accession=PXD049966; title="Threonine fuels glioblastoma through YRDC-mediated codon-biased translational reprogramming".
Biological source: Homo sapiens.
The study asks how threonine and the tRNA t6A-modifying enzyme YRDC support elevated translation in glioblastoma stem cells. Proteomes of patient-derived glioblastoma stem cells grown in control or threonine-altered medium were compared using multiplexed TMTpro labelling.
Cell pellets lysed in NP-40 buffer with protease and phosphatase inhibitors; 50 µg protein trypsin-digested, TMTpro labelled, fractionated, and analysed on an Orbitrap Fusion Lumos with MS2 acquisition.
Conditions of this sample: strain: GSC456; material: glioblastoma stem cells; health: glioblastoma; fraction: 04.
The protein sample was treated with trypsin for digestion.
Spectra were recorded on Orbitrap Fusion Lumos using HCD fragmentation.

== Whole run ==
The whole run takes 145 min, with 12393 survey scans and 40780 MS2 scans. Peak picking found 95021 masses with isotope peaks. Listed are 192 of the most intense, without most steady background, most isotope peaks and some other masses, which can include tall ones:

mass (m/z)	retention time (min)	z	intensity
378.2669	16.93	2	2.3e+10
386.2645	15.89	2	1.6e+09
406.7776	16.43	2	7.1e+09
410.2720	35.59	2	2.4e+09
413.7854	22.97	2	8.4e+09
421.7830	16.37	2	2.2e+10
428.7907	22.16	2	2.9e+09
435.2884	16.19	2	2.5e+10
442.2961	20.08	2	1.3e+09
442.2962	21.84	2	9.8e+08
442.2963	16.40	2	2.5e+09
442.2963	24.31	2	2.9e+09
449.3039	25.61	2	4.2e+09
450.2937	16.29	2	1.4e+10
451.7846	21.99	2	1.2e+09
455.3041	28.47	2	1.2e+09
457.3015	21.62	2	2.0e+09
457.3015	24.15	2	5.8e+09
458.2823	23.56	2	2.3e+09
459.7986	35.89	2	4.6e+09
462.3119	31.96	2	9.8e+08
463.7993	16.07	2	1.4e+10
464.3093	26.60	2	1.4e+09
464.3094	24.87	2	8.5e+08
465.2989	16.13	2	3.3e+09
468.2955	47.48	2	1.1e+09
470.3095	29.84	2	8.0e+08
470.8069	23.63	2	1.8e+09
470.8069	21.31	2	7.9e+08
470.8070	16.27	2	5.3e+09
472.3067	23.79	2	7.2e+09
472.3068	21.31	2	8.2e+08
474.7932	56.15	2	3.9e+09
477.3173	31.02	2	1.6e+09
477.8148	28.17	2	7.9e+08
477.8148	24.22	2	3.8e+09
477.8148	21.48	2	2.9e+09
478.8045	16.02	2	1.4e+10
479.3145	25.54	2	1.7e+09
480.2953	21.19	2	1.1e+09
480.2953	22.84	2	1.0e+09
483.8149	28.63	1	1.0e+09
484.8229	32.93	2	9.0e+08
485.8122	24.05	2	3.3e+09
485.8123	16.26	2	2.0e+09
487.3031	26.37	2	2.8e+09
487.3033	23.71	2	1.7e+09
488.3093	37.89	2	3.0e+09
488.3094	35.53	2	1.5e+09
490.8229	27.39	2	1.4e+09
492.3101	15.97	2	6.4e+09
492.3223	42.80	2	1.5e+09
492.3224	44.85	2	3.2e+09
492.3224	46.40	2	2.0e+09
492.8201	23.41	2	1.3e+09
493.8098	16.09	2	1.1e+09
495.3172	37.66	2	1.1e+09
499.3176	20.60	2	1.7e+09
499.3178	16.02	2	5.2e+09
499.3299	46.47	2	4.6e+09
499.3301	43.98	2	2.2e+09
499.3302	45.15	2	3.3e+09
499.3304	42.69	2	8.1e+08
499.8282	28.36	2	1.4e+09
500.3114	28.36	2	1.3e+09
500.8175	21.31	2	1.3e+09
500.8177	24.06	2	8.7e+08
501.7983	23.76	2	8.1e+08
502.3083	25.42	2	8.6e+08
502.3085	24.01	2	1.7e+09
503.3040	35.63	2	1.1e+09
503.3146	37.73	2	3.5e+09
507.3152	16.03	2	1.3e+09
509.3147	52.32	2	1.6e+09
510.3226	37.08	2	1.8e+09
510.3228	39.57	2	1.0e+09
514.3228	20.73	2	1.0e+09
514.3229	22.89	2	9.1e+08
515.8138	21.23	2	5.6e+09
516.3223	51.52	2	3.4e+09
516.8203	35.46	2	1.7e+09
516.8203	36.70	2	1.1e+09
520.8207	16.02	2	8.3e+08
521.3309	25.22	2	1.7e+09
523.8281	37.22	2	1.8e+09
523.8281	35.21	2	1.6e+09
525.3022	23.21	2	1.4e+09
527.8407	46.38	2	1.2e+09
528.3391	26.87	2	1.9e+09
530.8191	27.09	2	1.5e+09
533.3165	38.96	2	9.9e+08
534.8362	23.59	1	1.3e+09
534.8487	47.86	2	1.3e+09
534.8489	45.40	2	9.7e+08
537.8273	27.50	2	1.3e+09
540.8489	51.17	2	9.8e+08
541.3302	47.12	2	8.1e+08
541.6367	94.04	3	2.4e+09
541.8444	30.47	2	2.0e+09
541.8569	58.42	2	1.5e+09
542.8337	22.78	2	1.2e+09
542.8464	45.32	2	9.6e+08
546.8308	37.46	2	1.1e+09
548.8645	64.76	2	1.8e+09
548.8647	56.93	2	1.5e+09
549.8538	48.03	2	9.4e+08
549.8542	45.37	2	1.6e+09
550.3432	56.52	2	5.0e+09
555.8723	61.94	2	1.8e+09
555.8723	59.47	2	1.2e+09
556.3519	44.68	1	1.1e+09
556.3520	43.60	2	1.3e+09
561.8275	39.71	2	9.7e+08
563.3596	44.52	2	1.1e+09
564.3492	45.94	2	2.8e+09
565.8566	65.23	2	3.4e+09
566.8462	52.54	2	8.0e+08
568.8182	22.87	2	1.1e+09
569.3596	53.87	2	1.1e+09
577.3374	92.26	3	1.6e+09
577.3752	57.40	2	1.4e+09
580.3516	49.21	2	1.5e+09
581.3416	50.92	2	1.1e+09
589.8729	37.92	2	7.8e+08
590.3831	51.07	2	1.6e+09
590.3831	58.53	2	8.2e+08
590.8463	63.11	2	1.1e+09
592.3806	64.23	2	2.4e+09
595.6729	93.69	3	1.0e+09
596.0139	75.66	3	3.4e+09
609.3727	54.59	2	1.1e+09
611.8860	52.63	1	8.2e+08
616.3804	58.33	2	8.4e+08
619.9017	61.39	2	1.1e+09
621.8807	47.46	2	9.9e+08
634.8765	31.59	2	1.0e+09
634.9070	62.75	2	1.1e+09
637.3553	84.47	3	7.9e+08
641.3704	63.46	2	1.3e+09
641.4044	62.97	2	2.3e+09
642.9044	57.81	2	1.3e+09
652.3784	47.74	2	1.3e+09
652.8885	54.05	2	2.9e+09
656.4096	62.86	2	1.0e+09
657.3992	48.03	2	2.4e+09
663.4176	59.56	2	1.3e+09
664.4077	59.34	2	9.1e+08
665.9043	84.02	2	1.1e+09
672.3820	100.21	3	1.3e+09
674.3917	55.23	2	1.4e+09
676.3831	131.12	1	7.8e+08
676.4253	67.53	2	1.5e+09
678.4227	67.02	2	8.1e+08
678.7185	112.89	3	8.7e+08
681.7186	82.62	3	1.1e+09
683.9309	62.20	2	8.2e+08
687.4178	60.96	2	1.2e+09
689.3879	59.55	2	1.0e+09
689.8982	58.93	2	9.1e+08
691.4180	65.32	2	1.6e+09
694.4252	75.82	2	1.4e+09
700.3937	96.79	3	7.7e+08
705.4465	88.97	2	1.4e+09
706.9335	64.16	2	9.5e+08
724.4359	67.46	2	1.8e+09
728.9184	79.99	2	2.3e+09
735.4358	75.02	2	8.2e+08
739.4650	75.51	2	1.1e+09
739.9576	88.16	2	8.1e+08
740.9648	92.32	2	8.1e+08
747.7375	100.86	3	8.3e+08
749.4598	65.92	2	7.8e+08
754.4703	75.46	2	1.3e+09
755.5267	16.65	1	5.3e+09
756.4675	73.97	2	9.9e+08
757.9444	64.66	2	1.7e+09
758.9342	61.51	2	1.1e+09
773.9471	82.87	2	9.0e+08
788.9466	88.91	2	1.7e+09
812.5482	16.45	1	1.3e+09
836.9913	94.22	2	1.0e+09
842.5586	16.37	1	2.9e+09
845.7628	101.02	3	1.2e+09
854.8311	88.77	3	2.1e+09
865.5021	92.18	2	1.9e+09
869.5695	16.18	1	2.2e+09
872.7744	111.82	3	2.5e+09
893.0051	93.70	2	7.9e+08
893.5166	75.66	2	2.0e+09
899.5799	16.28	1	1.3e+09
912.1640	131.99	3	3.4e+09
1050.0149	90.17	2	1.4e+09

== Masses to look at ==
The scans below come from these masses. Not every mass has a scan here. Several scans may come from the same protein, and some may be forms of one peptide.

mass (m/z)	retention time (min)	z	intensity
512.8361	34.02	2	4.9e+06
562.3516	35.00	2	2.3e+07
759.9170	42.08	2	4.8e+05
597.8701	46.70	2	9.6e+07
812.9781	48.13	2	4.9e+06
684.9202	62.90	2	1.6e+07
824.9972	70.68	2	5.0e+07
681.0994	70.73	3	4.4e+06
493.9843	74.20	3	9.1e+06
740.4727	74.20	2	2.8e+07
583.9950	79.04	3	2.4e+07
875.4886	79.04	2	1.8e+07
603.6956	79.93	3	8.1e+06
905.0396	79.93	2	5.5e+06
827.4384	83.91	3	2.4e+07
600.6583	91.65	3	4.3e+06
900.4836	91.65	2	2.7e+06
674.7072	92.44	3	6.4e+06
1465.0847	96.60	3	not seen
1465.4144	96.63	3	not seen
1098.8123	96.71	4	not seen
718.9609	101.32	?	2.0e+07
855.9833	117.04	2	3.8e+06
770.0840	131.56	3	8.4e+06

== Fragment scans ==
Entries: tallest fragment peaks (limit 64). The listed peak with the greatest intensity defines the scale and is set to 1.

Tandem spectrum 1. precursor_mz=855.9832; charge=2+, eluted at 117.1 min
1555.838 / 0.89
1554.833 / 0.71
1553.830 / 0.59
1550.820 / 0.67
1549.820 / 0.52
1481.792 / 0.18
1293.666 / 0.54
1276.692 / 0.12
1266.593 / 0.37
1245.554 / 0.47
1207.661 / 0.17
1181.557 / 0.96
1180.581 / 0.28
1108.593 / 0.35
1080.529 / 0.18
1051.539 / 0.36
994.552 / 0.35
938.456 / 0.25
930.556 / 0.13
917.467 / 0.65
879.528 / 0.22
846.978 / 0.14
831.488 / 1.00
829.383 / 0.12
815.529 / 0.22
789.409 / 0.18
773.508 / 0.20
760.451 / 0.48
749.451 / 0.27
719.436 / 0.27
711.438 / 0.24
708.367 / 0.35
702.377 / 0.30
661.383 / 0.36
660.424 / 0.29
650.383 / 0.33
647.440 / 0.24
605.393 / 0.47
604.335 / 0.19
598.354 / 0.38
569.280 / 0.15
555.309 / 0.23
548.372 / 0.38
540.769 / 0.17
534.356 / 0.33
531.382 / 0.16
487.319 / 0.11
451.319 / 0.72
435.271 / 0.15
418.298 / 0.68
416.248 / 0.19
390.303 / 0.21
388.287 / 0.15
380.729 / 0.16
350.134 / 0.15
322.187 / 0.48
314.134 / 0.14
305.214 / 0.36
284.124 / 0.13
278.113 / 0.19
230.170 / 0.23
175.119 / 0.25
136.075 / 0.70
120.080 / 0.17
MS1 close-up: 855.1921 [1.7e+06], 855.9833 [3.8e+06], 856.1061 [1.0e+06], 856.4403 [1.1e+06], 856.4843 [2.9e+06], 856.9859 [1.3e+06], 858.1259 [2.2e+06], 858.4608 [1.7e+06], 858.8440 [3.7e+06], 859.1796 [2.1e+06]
Peptide call: [TMTpro]-LLEITEGSEFLR [99%]
From: Iron-sulfur cluster assembly 2 homolog, mitochondrial (ISCA2, Q86U28)
Fragment annotation: immonium F (120.080); y1 (175.119); intact tag (305.214); a1 (390.303); b1 (418.298); y3 (435.271); b2 (531.382); b3 (660.424); y6 (708.367); b4 (773.508); p-H2O^2 (846.978); y8 (938.456); y9 (1051.539); y10 (1180.581); b9 (1276.692); y11 (1293.666)
Further peaks fit a co-eluting peptide: [TMTpro]-LEGGVAYNVIPATM[Oxidation]SASFDFR (3+, m/z 855.77): y2 (322.187); b4 (661.383); b5 (760.451); y7 (829.383); b6 (831.488); b7 (994.552); b8 (1108.593); b9 (1207.661); y11 (1245.554)

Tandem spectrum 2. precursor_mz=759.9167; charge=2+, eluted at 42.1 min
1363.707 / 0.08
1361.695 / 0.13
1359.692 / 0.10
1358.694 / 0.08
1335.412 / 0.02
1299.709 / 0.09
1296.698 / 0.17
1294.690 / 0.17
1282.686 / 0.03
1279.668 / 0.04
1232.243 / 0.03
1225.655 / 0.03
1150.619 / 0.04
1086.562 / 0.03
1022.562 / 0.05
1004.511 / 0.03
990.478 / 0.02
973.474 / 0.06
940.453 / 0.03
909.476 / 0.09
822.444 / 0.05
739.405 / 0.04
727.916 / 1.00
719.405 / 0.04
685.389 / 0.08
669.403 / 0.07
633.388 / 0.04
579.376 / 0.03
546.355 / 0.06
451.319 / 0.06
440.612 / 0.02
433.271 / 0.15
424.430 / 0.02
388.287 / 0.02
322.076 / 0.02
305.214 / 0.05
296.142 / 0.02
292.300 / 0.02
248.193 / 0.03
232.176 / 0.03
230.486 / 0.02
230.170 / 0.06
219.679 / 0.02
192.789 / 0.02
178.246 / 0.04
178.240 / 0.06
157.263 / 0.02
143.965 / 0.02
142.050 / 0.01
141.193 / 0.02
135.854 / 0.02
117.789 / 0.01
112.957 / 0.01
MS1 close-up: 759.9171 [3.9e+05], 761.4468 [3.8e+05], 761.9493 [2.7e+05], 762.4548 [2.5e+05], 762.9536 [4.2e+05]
Peptide call: [TMTpro]-QISM[Oxidation]C[Carbamidomethyl]QK[TMTpro] [85%]
From: Peptidyl-prolyl cis-trans isomerase FKBP5 (FKBP5, Q13451)
Fragment annotation: intact tag (305.214); b1 (433.271); y1 (451.319); b2 (546.355); y2 (579.376); b3 (633.388); p-CH4SO^2 (727.916); y3 (739.405); y4-CH4SO (822.444); y5-CH4SO (909.476); b5 (940.453); y5 (973.474); b6-CH4SO (1004.511); y6-CH4SO (1022.562); y6 (1086.562)

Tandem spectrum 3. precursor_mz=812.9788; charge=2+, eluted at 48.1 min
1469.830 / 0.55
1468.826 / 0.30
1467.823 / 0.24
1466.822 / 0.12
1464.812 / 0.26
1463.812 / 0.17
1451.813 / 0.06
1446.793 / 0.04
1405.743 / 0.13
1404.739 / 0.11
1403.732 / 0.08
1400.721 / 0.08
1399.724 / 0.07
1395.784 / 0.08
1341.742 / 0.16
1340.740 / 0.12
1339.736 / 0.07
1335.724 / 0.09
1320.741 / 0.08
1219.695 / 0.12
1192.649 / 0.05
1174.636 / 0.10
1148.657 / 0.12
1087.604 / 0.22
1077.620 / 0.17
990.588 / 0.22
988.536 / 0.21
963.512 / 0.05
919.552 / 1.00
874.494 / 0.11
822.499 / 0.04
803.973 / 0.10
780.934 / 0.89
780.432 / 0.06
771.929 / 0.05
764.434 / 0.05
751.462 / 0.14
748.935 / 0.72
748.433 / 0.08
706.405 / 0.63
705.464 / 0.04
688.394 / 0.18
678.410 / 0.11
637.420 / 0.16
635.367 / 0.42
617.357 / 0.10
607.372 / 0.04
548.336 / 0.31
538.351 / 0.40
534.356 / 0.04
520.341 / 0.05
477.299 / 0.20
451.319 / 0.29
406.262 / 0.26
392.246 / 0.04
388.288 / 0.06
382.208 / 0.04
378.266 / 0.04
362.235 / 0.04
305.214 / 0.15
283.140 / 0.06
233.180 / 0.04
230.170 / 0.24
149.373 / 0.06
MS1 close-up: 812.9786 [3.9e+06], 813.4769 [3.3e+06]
Peptide call: [TMTpro]-TAASAPANVSK[TMTpro] [99%]
From: RalBP1-associated Eps domain-containing protein 1 (REPS1, Q96D71)
Fragment annotation: internal-PAN (283.140); intact tag (305.214); a1 (378.266); internal-PANV (382.208); b1 (406.262); y1 (451.319); b2 (477.299); a3 (520.341); y2 (538.351); b3 (548.336); a4 (607.372); b4-H2O (617.357); b4 (635.367); y3 (637.420); a5 (678.410); b5-H2O (688.394); b5 (706.405); y4 (751.462); p-H2O^2 (803.973); y5 (822.499); b7 (874.494); y6 (919.552); b8 (988.536); y7 (990.588); y8 (1077.620); b9 (1087.604); y9 (1148.657); b10 (1174.636); y10 (1219.695)

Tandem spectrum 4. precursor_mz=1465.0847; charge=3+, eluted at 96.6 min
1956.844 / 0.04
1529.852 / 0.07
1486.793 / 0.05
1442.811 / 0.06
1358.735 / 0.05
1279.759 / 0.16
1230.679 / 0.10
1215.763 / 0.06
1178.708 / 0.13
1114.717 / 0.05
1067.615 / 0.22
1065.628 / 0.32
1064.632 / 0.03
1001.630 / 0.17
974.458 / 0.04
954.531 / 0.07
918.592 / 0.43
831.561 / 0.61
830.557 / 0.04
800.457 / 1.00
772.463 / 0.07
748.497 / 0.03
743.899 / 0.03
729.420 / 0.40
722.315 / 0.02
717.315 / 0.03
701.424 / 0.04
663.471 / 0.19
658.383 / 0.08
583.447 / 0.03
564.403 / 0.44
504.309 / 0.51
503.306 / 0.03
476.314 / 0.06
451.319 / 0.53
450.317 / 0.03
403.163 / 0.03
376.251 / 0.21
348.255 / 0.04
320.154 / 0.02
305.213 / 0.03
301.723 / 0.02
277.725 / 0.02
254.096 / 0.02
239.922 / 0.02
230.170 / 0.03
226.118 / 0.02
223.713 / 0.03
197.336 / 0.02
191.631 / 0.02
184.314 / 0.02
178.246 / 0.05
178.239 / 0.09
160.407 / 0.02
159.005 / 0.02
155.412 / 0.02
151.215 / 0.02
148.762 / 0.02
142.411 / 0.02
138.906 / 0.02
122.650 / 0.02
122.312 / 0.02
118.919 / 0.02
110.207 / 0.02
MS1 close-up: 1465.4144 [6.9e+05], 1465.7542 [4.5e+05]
Peptide call: [TMTpro]-AQPGAAPGIYQQSAEASSSQGTAANSQSYTIM[Oxidation]SPAVLK[TMTpro] picked at isotope +1 [98%]
From: RNA-binding protein 10 (RBM10, P98175)
Fragment annotation: internal-QP (226.118); intact tag (305.213); a1 (348.255); b1 (376.251); internal-M[Oxidation]SPA (403.163); y1 (451.319); a2 (476.314); b2 (504.309); y2 (564.403); b4 (658.383); y3 (663.471); a5 (701.424); b5 (729.420); a6 (772.463); b6 (800.457); y5 (831.561); y6 (918.592); b8 (954.531); y7-CH4SO (1001.630); y7 (1065.628); b9 (1067.615); y8-CH4SO (1114.717); y8 (1178.708); y9-CH4SO (1215.763); b10 (1230.679); y9 (1279.759); b11 (1358.735); y10 (1442.811); b12 (1486.793); y11 (1529.852)

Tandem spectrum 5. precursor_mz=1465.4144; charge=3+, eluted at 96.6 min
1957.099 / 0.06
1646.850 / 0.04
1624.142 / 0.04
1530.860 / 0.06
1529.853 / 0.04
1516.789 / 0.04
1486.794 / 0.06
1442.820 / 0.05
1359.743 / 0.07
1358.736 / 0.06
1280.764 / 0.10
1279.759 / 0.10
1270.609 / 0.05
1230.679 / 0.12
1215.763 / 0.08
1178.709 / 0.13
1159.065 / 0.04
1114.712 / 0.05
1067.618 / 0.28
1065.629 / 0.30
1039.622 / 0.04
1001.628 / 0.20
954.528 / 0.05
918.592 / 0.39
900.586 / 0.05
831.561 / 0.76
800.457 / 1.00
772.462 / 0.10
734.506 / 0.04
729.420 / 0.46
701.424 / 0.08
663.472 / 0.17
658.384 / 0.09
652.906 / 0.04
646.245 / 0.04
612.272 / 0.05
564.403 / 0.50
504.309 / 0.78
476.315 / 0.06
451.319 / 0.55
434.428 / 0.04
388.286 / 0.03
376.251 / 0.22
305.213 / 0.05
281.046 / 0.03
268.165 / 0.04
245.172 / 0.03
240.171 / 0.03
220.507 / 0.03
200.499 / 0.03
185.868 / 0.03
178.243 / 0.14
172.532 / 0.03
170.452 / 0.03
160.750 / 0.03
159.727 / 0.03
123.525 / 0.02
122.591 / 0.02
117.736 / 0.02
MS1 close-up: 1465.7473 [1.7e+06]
Peptide call: [TMTpro]-AQPGAAPGIYQQSAEASSSQGTAANSQSYTIM[Oxidation]SPAVLK[TMTpro] picked at isotope +2 [95%]
From: RNA-binding protein 10 (RBM10, P98175)
Fragment annotation: internal-PGI (268.165); intact tag (305.213); b1 (376.251); y1 (451.319); a2 (476.315); b2 (504.309); y2 (564.403); b4 (658.384); y3 (663.472); a5 (701.424); b5 (729.420); y4 (734.506); a6 (772.462); b6 (800.457); y5 (831.561); y6-H2O (900.586); y6 (918.592); b8 (954.528); y7-CH4SO (1001.628); a9 (1039.622); y7 (1065.629); b9 (1067.618); y8-CH4SO (1114.712); y8 (1178.709); y9-CH4SO (1215.763); b10 (1230.679); y9 (1279.759); y9 M+1 (1280.764); b11 (1358.736); b11 M+1 (1359.743); y10 (1442.820); b12 (1486.794); y11 (1529.853); y11 M+1 (1530.860)

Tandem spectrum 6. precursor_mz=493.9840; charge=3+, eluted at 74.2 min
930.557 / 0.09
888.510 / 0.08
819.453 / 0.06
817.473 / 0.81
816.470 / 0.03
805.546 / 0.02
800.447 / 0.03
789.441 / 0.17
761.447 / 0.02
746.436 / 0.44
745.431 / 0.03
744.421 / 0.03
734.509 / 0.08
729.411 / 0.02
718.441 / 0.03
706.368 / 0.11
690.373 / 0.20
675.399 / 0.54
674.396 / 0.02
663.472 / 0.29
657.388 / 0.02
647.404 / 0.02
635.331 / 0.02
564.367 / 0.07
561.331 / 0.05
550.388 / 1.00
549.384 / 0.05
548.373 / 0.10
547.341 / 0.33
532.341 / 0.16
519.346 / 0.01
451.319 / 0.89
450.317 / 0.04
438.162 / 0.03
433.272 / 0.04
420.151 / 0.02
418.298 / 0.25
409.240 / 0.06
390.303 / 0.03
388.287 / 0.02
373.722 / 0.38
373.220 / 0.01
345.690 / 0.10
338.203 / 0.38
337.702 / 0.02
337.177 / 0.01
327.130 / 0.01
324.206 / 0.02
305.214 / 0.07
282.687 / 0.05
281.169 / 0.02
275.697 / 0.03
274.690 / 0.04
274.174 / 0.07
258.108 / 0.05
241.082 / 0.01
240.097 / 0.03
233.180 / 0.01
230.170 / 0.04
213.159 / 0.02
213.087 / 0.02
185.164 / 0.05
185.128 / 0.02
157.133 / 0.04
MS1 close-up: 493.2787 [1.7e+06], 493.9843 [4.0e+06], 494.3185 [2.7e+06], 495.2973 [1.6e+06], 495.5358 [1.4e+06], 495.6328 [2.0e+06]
Peptide call: [TMTpro]-LEQAAIVK[TMTpro] [99%]
From: Peptidyl-prolyl cis-trans isomerase FKBP5 (FKBP5, Q13451)
Fragment annotation: internal-AI-CO (157.133); internal-AI (185.128); internal-IV-CO (185.164); internal-IV (213.159); internal-EQ-H2O (240.097); internal-EQ (258.108); y2^2 (275.697); intact tag (305.214); a1 (390.303); b1 (418.298); y1 (451.319); a2 (519.346); b2 (547.341); y2 (550.388); a3 (647.404); b3-H2O (657.388); y3 (663.472); b3 (675.399); a4 (718.441); b4-NH3 (729.411); y4 (734.509); b4 (746.436); b5-NH3 (800.447); y5 (805.546); b5 (817.473); b6 (930.557)

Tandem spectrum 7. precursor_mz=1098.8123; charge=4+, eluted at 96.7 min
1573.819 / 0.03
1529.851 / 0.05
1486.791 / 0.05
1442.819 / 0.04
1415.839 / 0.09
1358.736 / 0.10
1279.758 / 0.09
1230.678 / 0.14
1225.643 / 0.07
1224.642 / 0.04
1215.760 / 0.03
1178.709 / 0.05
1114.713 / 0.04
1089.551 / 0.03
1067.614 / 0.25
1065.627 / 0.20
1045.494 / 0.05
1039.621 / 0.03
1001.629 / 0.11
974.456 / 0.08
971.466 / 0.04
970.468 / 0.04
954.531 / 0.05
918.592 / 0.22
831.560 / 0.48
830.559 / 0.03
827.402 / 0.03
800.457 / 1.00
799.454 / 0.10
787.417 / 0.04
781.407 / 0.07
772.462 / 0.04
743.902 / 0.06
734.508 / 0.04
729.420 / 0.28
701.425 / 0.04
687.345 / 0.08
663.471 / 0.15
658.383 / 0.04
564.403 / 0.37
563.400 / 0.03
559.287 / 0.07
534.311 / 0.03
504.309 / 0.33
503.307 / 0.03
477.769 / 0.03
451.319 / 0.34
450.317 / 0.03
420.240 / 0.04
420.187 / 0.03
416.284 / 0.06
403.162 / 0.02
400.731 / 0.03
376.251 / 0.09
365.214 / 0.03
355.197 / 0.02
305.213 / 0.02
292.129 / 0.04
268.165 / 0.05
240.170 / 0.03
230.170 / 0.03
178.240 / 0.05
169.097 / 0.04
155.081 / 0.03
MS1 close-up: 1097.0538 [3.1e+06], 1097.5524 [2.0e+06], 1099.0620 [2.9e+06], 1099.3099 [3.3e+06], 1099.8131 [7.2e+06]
Peptide call: [TMTpro]-AQPGAAPGIYQQSAEASSSQGTAANSQSYTIM[Oxidation]SPAVLK[TMTpro] [99%]
From: RNA-binding protein 10 (RBM10, P98175)
Fragment annotation: internal-PG (155.081); internal-AP (169.097); internal-PGI (268.165); internal-YQ (292.129); intact tag (305.213); internal-SPAV (355.197); b1 (376.251); internal-M[Oxidation]SPA (403.162); y5^2 (416.284); internal-YQQ (420.187); y1 (451.319); b2 (504.309); internal-PGIYQ (559.287); y2 (564.403); b4 (658.383); y3 (663.471); internal-PGIYQQ (687.345); a5 (701.425); b5 (729.420); y4 (734.508); a6 (772.462); b6 (800.457); y5 (831.560); y6 (918.592); b8 (954.531); y7-CH4SO (1001.629); a9 (1039.621); y7 (1065.627); b9 (1067.614); y8-CH4SO (1114.713); y8 (1178.709); y9-CH4SO (1215.760); b10 (1230.678); y9 (1279.758); b11 (1358.736); y10 (1442.819); b12 (1486.791); y11 (1529.851); b13 (1573.819)

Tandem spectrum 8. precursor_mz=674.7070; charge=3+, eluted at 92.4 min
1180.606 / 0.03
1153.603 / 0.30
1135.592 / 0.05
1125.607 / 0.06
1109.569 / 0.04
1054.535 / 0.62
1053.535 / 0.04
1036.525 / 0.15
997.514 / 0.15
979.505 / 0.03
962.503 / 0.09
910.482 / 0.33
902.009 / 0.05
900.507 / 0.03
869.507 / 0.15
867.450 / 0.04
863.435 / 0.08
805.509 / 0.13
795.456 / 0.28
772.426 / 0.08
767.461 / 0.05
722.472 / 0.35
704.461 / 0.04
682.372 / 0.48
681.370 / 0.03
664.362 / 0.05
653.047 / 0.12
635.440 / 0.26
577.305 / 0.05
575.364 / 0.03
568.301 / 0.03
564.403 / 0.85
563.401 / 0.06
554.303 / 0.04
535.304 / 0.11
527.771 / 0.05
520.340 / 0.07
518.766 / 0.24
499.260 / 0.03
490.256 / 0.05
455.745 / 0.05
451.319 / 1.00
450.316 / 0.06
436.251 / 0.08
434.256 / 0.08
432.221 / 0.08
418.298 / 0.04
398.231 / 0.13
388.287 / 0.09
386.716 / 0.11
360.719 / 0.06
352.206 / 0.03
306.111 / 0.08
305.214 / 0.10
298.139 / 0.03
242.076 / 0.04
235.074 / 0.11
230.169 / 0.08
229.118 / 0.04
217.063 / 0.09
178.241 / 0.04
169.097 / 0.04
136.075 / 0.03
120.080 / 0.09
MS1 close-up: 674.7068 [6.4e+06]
Peptide call: [TMTpro]-ETFIDSGVM[Oxidation]SAIK[TMTpro] [99%]
From: Protein IWS1 homolog (IWS1, Q96ST2)
Fragment annotation: immonium F (120.080); internal-M[Oxidation]S-H2O (217.063); internal-ID (229.118); internal-M[Oxidation]S (235.074); intact tag (305.214); internal-M[Oxidation]SA (306.111); b1 (434.256); y1 (451.319); b2 (535.304); y2 (564.403); y3 (635.440); b3-H2O (664.362); b3 (682.372); y4-H2O (704.461); y4 (722.472); a4 (767.461); b4 (795.456); y5-CH4SO (805.509); y5 (869.507); b5 (910.482); b6-H2O (979.505); b6 (997.514); b7-H2O (1036.525); b7 (1054.535); a8 (1125.607); b8-H2O (1135.592); b8 (1153.603)

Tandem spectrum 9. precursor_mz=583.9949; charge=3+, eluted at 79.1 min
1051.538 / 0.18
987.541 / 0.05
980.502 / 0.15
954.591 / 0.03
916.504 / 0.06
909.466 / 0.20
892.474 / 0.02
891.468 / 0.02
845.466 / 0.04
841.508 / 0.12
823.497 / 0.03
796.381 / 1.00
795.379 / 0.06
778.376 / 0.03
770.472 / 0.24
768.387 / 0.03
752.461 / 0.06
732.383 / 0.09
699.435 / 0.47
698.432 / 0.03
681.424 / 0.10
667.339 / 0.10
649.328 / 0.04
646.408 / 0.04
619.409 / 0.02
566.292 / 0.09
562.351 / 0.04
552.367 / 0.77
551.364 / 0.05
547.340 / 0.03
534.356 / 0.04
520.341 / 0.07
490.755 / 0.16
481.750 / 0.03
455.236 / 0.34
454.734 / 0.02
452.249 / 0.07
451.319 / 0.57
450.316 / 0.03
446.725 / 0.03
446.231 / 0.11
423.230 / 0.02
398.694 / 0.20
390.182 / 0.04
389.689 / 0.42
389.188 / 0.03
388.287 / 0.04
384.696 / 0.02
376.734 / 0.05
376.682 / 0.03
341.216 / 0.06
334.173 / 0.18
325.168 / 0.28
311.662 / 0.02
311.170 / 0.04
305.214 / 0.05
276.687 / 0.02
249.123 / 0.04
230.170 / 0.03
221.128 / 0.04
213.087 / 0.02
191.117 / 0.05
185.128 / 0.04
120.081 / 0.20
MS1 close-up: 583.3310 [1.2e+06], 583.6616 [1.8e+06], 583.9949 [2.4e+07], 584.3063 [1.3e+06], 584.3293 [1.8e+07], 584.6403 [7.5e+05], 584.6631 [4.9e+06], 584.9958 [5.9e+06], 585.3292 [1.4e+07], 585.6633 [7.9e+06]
Peptide call: [TMTpro]-M[Oxidation]NTELAAFTK[TMTpro] [99%]
From: Protein S100-A11 (S100A11, P31949)
Fragment annotation: immonium F (120.081); internal-LA (185.128); internal-FT-CO (221.128); internal-FT (249.123); y2^2 (276.687); intact tag (305.214); y3-H2O^2 (341.216); y4-H2O^2 (376.734); y1 (451.319); b1 (452.249); y2-H2O (534.356); y2 (552.367); b2 (566.292); b3-H2O (649.328); b3 (667.339); y3-H2O (681.424); y3 (699.435); b4-CH4SO (732.383); y4-H2O (752.461); a4 (768.387); y4 (770.472); b4-H2O (778.376); b4 (796.381); y5-H2O (823.497); y5 (841.508); b5-CH4SO (845.466); b5 (909.466); b6-CH4SO (916.504); y6 (954.591); b6 (980.502); b7-CH4SO (987.541); b7 (1051.538)

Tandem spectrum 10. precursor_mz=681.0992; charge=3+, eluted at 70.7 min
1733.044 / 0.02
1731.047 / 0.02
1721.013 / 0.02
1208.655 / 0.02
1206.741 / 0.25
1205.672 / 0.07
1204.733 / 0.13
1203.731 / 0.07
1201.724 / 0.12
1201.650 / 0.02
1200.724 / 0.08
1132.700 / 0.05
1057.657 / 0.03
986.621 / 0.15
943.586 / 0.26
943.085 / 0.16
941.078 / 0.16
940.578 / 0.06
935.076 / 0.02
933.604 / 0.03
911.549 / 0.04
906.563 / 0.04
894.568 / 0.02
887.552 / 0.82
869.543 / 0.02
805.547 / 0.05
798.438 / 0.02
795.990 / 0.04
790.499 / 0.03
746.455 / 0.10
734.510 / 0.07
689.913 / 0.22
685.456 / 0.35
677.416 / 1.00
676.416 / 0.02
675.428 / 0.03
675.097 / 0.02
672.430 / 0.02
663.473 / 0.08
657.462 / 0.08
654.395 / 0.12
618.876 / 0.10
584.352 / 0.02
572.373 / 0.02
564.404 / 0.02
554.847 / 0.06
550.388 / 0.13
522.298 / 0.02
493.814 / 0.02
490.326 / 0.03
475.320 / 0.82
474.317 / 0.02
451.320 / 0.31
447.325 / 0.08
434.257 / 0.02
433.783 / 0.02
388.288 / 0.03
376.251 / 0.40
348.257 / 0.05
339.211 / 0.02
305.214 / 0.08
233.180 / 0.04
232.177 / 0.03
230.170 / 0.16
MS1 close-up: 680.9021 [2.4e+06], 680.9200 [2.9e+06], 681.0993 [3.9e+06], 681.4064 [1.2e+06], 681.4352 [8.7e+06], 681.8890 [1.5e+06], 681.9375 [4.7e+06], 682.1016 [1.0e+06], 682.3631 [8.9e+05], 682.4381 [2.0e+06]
Compared with scan 6, the neutral mass is about 561.35 Da heavier. The peaks in common include scan 6's y1, y2, y3, y4 and y5.
Peptide call: [TMTpro]-EK[TMTpro]LEQAAIVK[TMTpro] [99%]
From: Peptidyl-prolyl cis-trans isomerase FKBP5 (FKBP5, Q13451)
Fragment annotation: intact tag (305.214); b2^2 (433.783); b1 (434.257); y1 (451.320); b3^2 (490.326); y2 (550.388); b4^2 (554.847); b5^2 (618.876); b6^2 (654.395); y3 (663.473); p-H2O^3 (675.097); p-NH3^3 (675.428); b7^2 (689.913); y4 (734.510); b8^2 (746.455); b9^2 (795.990); y5 (805.547); y6 (933.604)

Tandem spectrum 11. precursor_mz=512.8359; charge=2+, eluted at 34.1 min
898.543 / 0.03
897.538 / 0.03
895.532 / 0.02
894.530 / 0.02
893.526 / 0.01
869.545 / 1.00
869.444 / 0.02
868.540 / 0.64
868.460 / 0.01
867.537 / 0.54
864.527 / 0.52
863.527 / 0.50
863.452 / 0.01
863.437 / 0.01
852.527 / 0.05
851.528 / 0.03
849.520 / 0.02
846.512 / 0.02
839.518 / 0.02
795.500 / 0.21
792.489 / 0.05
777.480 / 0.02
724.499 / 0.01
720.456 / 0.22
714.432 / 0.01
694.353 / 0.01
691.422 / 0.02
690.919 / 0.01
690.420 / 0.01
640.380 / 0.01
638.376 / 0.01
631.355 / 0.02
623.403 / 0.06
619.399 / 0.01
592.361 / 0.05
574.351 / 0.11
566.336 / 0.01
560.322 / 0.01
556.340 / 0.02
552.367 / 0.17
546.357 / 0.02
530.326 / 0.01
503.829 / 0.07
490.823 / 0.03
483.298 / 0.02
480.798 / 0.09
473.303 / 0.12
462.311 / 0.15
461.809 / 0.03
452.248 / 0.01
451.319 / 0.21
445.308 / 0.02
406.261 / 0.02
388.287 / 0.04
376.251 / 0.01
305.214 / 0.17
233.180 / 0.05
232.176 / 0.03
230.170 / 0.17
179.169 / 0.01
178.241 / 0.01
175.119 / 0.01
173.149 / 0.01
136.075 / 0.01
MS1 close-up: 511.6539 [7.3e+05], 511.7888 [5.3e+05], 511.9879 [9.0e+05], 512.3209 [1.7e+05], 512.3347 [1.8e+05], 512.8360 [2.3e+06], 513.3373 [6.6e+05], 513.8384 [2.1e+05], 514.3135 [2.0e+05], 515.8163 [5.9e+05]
Peptide call: unknown

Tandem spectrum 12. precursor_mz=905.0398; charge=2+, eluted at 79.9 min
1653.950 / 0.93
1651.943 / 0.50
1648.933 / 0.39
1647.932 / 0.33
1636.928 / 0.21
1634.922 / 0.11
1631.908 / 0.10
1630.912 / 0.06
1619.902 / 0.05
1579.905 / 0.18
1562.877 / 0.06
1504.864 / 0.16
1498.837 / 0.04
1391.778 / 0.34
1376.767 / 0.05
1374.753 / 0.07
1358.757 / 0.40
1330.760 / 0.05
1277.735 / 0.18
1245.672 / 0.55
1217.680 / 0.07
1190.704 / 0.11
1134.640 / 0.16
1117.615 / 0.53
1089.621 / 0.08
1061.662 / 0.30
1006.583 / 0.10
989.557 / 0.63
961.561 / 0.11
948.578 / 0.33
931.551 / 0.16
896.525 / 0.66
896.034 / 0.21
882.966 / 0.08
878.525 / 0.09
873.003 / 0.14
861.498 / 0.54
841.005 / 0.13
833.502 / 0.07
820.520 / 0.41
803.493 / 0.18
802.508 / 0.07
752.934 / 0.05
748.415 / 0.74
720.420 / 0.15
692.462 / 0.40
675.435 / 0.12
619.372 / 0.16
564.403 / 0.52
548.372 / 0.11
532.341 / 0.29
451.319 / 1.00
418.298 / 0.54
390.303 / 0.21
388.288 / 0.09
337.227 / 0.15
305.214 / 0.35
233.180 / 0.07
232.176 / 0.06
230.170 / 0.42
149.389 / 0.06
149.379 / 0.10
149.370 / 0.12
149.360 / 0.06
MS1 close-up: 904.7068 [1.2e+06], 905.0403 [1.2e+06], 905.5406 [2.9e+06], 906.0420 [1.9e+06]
Peptide call: [TMTpro]-LNSELQQQLK[TMTpro] [99%]
From: RalBP1-associated Eps domain-containing protein 1 (REPS1, Q96D71) (or a close relative)
Fragment annotation: intact tag (305.214); a1 (390.303); b1 (418.298); y1 (451.319); b2 (532.341); y2 (564.403); b3 (619.372); y3-NH3 (675.435); y3 (692.462); a4 (720.420); b4 (748.415); y4-H2O (802.508); y4-NH3 (803.493); y4 (820.520); a5 (833.502); b5 (861.498); p-H2O^2 (896.034); p-NH3^2 (896.525); y5-NH3 (931.551); y5 (948.578); a6 (961.561); b6 (989.557); y6 (1061.662); a7 (1089.621); b7 (1117.615); y7 (1190.704); a8 (1217.680); b8 (1245.672); y8 (1277.735); a9 (1330.760); b9 (1358.757); y9-NH3 (1374.753); y9 (1391.778)

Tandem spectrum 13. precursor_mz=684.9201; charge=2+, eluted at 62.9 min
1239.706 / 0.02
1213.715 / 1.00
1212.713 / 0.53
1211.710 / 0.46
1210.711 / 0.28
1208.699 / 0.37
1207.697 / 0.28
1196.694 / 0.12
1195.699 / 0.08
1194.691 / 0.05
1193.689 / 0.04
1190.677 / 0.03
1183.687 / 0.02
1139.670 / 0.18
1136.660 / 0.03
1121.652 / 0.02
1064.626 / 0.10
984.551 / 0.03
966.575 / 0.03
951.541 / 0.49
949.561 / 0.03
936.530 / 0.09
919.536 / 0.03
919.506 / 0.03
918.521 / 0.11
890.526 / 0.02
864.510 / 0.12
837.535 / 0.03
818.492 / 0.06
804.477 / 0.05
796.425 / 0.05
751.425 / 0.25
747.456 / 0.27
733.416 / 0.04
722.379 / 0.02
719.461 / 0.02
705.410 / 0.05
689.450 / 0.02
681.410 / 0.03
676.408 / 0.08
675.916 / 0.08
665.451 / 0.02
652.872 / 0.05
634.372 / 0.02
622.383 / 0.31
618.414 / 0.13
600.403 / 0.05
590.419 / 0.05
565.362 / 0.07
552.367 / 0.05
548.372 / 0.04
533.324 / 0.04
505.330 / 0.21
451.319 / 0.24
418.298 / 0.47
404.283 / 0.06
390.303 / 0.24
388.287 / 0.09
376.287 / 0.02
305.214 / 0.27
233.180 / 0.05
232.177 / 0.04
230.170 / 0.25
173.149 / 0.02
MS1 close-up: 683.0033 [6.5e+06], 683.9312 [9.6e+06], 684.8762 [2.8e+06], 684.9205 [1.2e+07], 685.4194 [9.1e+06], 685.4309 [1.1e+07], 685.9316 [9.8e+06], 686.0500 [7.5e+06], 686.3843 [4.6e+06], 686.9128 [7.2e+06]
Peptide call: [TMTpro]-ISIEGNK[TMTpro] [99%]
From: Protein IWS1 homolog (IWS1, Q96ST2)
Fragment annotation: intact tag (305.214); a1 (390.303); b1 (418.298); y1 (451.319); b2 (505.330); y2 (565.362); a3 (590.419); b3-H2O (600.403); b3 (618.414); y3 (622.383); p-H2O^2 (675.916); p-NH3^2 (676.408); a4 (719.461); y4-H2O (733.416); b4 (747.456); y4 (751.425); b5 (804.477); y5 (864.510); a6 (890.526); b6 (918.521); y6 (951.541)

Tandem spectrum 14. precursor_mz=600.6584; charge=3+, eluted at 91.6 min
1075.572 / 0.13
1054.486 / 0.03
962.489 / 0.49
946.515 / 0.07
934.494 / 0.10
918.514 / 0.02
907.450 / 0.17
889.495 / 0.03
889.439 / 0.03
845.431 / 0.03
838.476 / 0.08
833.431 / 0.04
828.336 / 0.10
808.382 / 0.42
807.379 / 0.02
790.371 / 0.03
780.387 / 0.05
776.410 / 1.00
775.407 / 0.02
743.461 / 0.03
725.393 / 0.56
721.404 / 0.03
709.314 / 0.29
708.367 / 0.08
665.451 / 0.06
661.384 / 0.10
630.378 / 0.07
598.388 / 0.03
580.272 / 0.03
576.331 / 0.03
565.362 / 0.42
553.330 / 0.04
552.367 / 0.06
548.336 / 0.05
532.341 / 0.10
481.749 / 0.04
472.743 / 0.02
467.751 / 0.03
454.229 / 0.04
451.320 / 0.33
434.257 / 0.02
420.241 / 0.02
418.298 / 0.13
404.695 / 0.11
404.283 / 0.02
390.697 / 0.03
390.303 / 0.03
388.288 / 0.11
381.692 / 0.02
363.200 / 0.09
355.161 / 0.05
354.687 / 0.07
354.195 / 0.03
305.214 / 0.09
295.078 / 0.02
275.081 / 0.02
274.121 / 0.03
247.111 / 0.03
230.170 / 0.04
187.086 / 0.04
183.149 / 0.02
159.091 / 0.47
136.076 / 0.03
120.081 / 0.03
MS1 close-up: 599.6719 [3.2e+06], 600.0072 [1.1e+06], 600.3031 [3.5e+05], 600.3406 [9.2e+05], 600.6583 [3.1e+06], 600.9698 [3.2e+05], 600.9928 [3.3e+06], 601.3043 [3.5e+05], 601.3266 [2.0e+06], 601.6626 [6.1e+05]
Peptide call: [TMTpro]-INEDWLC[Carbamidomethyl]NK[TMTpro] [99%]
From: RNA-binding protein 10 (RBM10, P98175)
Fragment annotation: immonium W (159.091); internal-LC[Carbamidomethyl] (274.121); internal-C[Carbamidomethyl]N (275.081); intact tag (305.214); y3-NH3^2 (354.687); y3^2 (363.200); a1 (390.303); b1 (418.298); y1 (451.320); b2 (532.341); y2-NH3 (548.336); y2 (565.362); b3 (661.384); y3-NH3 (708.367); y3 (725.393); b4 (776.410); y4 (838.476); a5 (934.494); b5 (962.489); b6 (1075.572)

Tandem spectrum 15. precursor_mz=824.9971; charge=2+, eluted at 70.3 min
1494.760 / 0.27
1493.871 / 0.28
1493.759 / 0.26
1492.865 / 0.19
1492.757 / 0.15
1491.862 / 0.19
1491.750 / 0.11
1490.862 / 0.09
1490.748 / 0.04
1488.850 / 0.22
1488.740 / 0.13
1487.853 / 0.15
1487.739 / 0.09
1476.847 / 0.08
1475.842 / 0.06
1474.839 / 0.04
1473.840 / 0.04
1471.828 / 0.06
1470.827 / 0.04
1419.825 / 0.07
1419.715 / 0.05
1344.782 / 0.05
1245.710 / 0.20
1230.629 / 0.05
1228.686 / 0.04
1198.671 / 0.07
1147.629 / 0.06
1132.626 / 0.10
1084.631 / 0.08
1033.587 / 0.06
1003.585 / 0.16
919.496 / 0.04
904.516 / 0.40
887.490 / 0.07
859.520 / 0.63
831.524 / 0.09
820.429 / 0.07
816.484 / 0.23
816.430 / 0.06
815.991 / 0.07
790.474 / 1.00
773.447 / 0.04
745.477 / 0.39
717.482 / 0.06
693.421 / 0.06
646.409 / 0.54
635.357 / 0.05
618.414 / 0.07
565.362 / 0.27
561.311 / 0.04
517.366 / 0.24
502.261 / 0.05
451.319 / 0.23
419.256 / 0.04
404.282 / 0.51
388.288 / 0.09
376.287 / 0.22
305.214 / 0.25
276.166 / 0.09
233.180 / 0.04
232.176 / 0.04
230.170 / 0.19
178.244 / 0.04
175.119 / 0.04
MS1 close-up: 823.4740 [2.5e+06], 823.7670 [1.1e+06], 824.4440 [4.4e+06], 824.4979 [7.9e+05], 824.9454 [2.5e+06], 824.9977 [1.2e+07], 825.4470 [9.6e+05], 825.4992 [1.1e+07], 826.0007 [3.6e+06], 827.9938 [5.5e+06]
Peptide call: [TMTpro]-VLEVNPQNK[TMTpro] [99%]
From: Peptidyl-prolyl cis-trans isomerase FKBP5 (FKBP5, Q13451)
Fragment annotation: intact tag (305.214); a1 (376.287); b1 (404.282); y1 (451.319); b2 (517.366); y2 (565.362); a3 (618.414); b3 (646.409); y3 (693.421); a4 (717.482); b4 (745.477); y4-NH3 (773.447); y4 (790.474); p-H2O^2 (815.991); p-NH3^2 (816.484); a5 (831.524); b5 (859.520); y5-NH3 (887.490); y5 (904.516); y6 (1003.585); b7 (1084.631); y7 (1132.626); b8 (1198.671); y8-NH3 (1228.686); y8 (1245.710)

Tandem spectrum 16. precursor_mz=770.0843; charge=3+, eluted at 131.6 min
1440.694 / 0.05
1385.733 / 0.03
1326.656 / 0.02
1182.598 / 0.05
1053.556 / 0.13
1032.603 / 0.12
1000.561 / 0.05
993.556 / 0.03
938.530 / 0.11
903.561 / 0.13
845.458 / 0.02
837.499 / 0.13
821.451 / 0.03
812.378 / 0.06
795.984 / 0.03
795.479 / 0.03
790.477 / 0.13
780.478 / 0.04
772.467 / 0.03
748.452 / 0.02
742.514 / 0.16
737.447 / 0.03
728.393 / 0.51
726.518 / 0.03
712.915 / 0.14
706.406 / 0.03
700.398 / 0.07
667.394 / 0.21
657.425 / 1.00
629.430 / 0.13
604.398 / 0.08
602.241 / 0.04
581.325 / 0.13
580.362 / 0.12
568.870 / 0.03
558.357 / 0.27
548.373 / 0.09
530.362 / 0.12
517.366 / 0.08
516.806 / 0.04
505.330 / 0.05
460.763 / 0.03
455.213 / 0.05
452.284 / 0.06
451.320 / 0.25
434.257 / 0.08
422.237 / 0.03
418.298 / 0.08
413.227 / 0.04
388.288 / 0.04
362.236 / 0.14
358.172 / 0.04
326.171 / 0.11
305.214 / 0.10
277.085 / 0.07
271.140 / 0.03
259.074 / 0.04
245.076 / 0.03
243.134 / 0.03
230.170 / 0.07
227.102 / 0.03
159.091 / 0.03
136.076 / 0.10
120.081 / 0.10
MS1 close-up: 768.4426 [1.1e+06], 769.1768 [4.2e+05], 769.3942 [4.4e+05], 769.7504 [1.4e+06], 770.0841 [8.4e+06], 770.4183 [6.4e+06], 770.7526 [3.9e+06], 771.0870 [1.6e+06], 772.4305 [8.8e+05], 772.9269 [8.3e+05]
Peptide call: [TMTpro]-IVSWLEM[Oxidation]EYGLSEK[TMTpro] [99%]
From: Peptidyl-prolyl cis-trans isomerase FKBP5 (FKBP5, Q13451)
Fragment annotation: immonium Y (136.076); immonium W (159.091); intact tag (305.214); b1 (418.298); y1 (451.320); b2 (517.366); y2 (580.362); b3 (604.398); y3 (667.394); b4-H2O (772.467); y4 (780.478); b4 (790.477); y5 (837.499); b5 (903.561); y6 (1000.561); b6 (1032.603)

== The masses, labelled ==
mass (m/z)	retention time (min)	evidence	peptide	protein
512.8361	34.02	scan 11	unknown	-
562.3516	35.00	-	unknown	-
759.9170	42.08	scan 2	[TMTpro]-QISM[Oxidation]C[Carbamidomethyl]QK[TMTpro]	FKBP5
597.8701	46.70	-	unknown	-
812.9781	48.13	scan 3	[TMTpro]-TAASAPANVSK[TMTpro]	REPS1
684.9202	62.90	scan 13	[TMTpro]-ISIEGNK[TMTpro]	IWS1
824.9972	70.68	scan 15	[TMTpro]-VLEVNPQNK[TMTpro]	FKBP5
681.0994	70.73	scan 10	[TMTpro]-EK[TMTpro]LEQAAIVK[TMTpro]	FKBP5
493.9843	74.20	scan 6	[TMTpro]-LEQAAIVK[TMTpro]	FKBP5
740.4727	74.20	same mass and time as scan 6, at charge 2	[TMTpro]-LEQAAIVK[TMTpro]	FKBP5
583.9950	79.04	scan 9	[TMTpro]-M[Oxidation]NTELAAFTK[TMTpro]	S100A11
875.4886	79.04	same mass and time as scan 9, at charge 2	[TMTpro]-M[Oxidation]NTELAAFTK[TMTpro]	S100A11
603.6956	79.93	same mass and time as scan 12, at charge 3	[TMTpro]-LNSELQQQLK[TMTpro]	REPS1 (or a close relative)
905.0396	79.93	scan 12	[TMTpro]-LNSELQQQLK[TMTpro]	REPS1 (or a close relative)
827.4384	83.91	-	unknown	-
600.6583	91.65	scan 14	[TMTpro]-INEDWLC[Carbamidomethyl]NK[TMTpro]	RBM10
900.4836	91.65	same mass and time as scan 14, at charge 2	[TMTpro]-INEDWLC[Carbamidomethyl]NK[TMTpro]	RBM10
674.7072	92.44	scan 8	[TMTpro]-ETFIDSGVM[Oxidation]SAIK[TMTpro]	IWS1
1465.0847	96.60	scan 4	[TMTpro]-AQPGAAPGIYQQSAEASSSQGTAANSQSYTIM[Oxidation]SPAVLK[TMTpro] picked at isotope +1	RBM10
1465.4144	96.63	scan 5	[TMTpro]-AQPGAAPGIYQQSAEASSSQGTAANSQSYTIM[Oxidation]SPAVLK[TMTpro] picked at isotope +2	RBM10
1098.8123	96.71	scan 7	[TMTpro]-AQPGAAPGIYQQSAEASSSQGTAANSQSYTIM[Oxidation]SPAVLK[TMTpro]	RBM10
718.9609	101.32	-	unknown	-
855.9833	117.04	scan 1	[TMTpro]-LLEITEGSEFLR	ISCA2
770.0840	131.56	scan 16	[TMTpro]-IVSWLEM[Oxidation]EYGLSEK[TMTpro]	FKBP5

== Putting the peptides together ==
- Scans 2, 6, 10, 15 and 16: 5 peptides of Peptidyl-prolyl cis-trans isomerase FKBP5 (FKBP5, Q13451). These scans cover residues 263-272, 294-307, 377-385 and 390-396 of its 457 residues.
- Scans 3 and 12: 2 peptides of RalBP1-associated Eps domain-containing protein 1 (REPS1, Q96D71). These scans cover residues 681-691 and 765-774 of its 796 residues. 1 of the peptides could also come from a close relative.
- Scans 4, 5, 7 and 14: 2 peptides of RNA-binding protein 10 (RBM10, P98175). These scans cover residues 213-221 and 499-536 of its 930 residues.
- Scans 8 and 13: 2 peptides of Protein IWS1 homolog (IWS1, Q96ST2). These scans cover residues 605-617 and 810-816 of its 819 residues.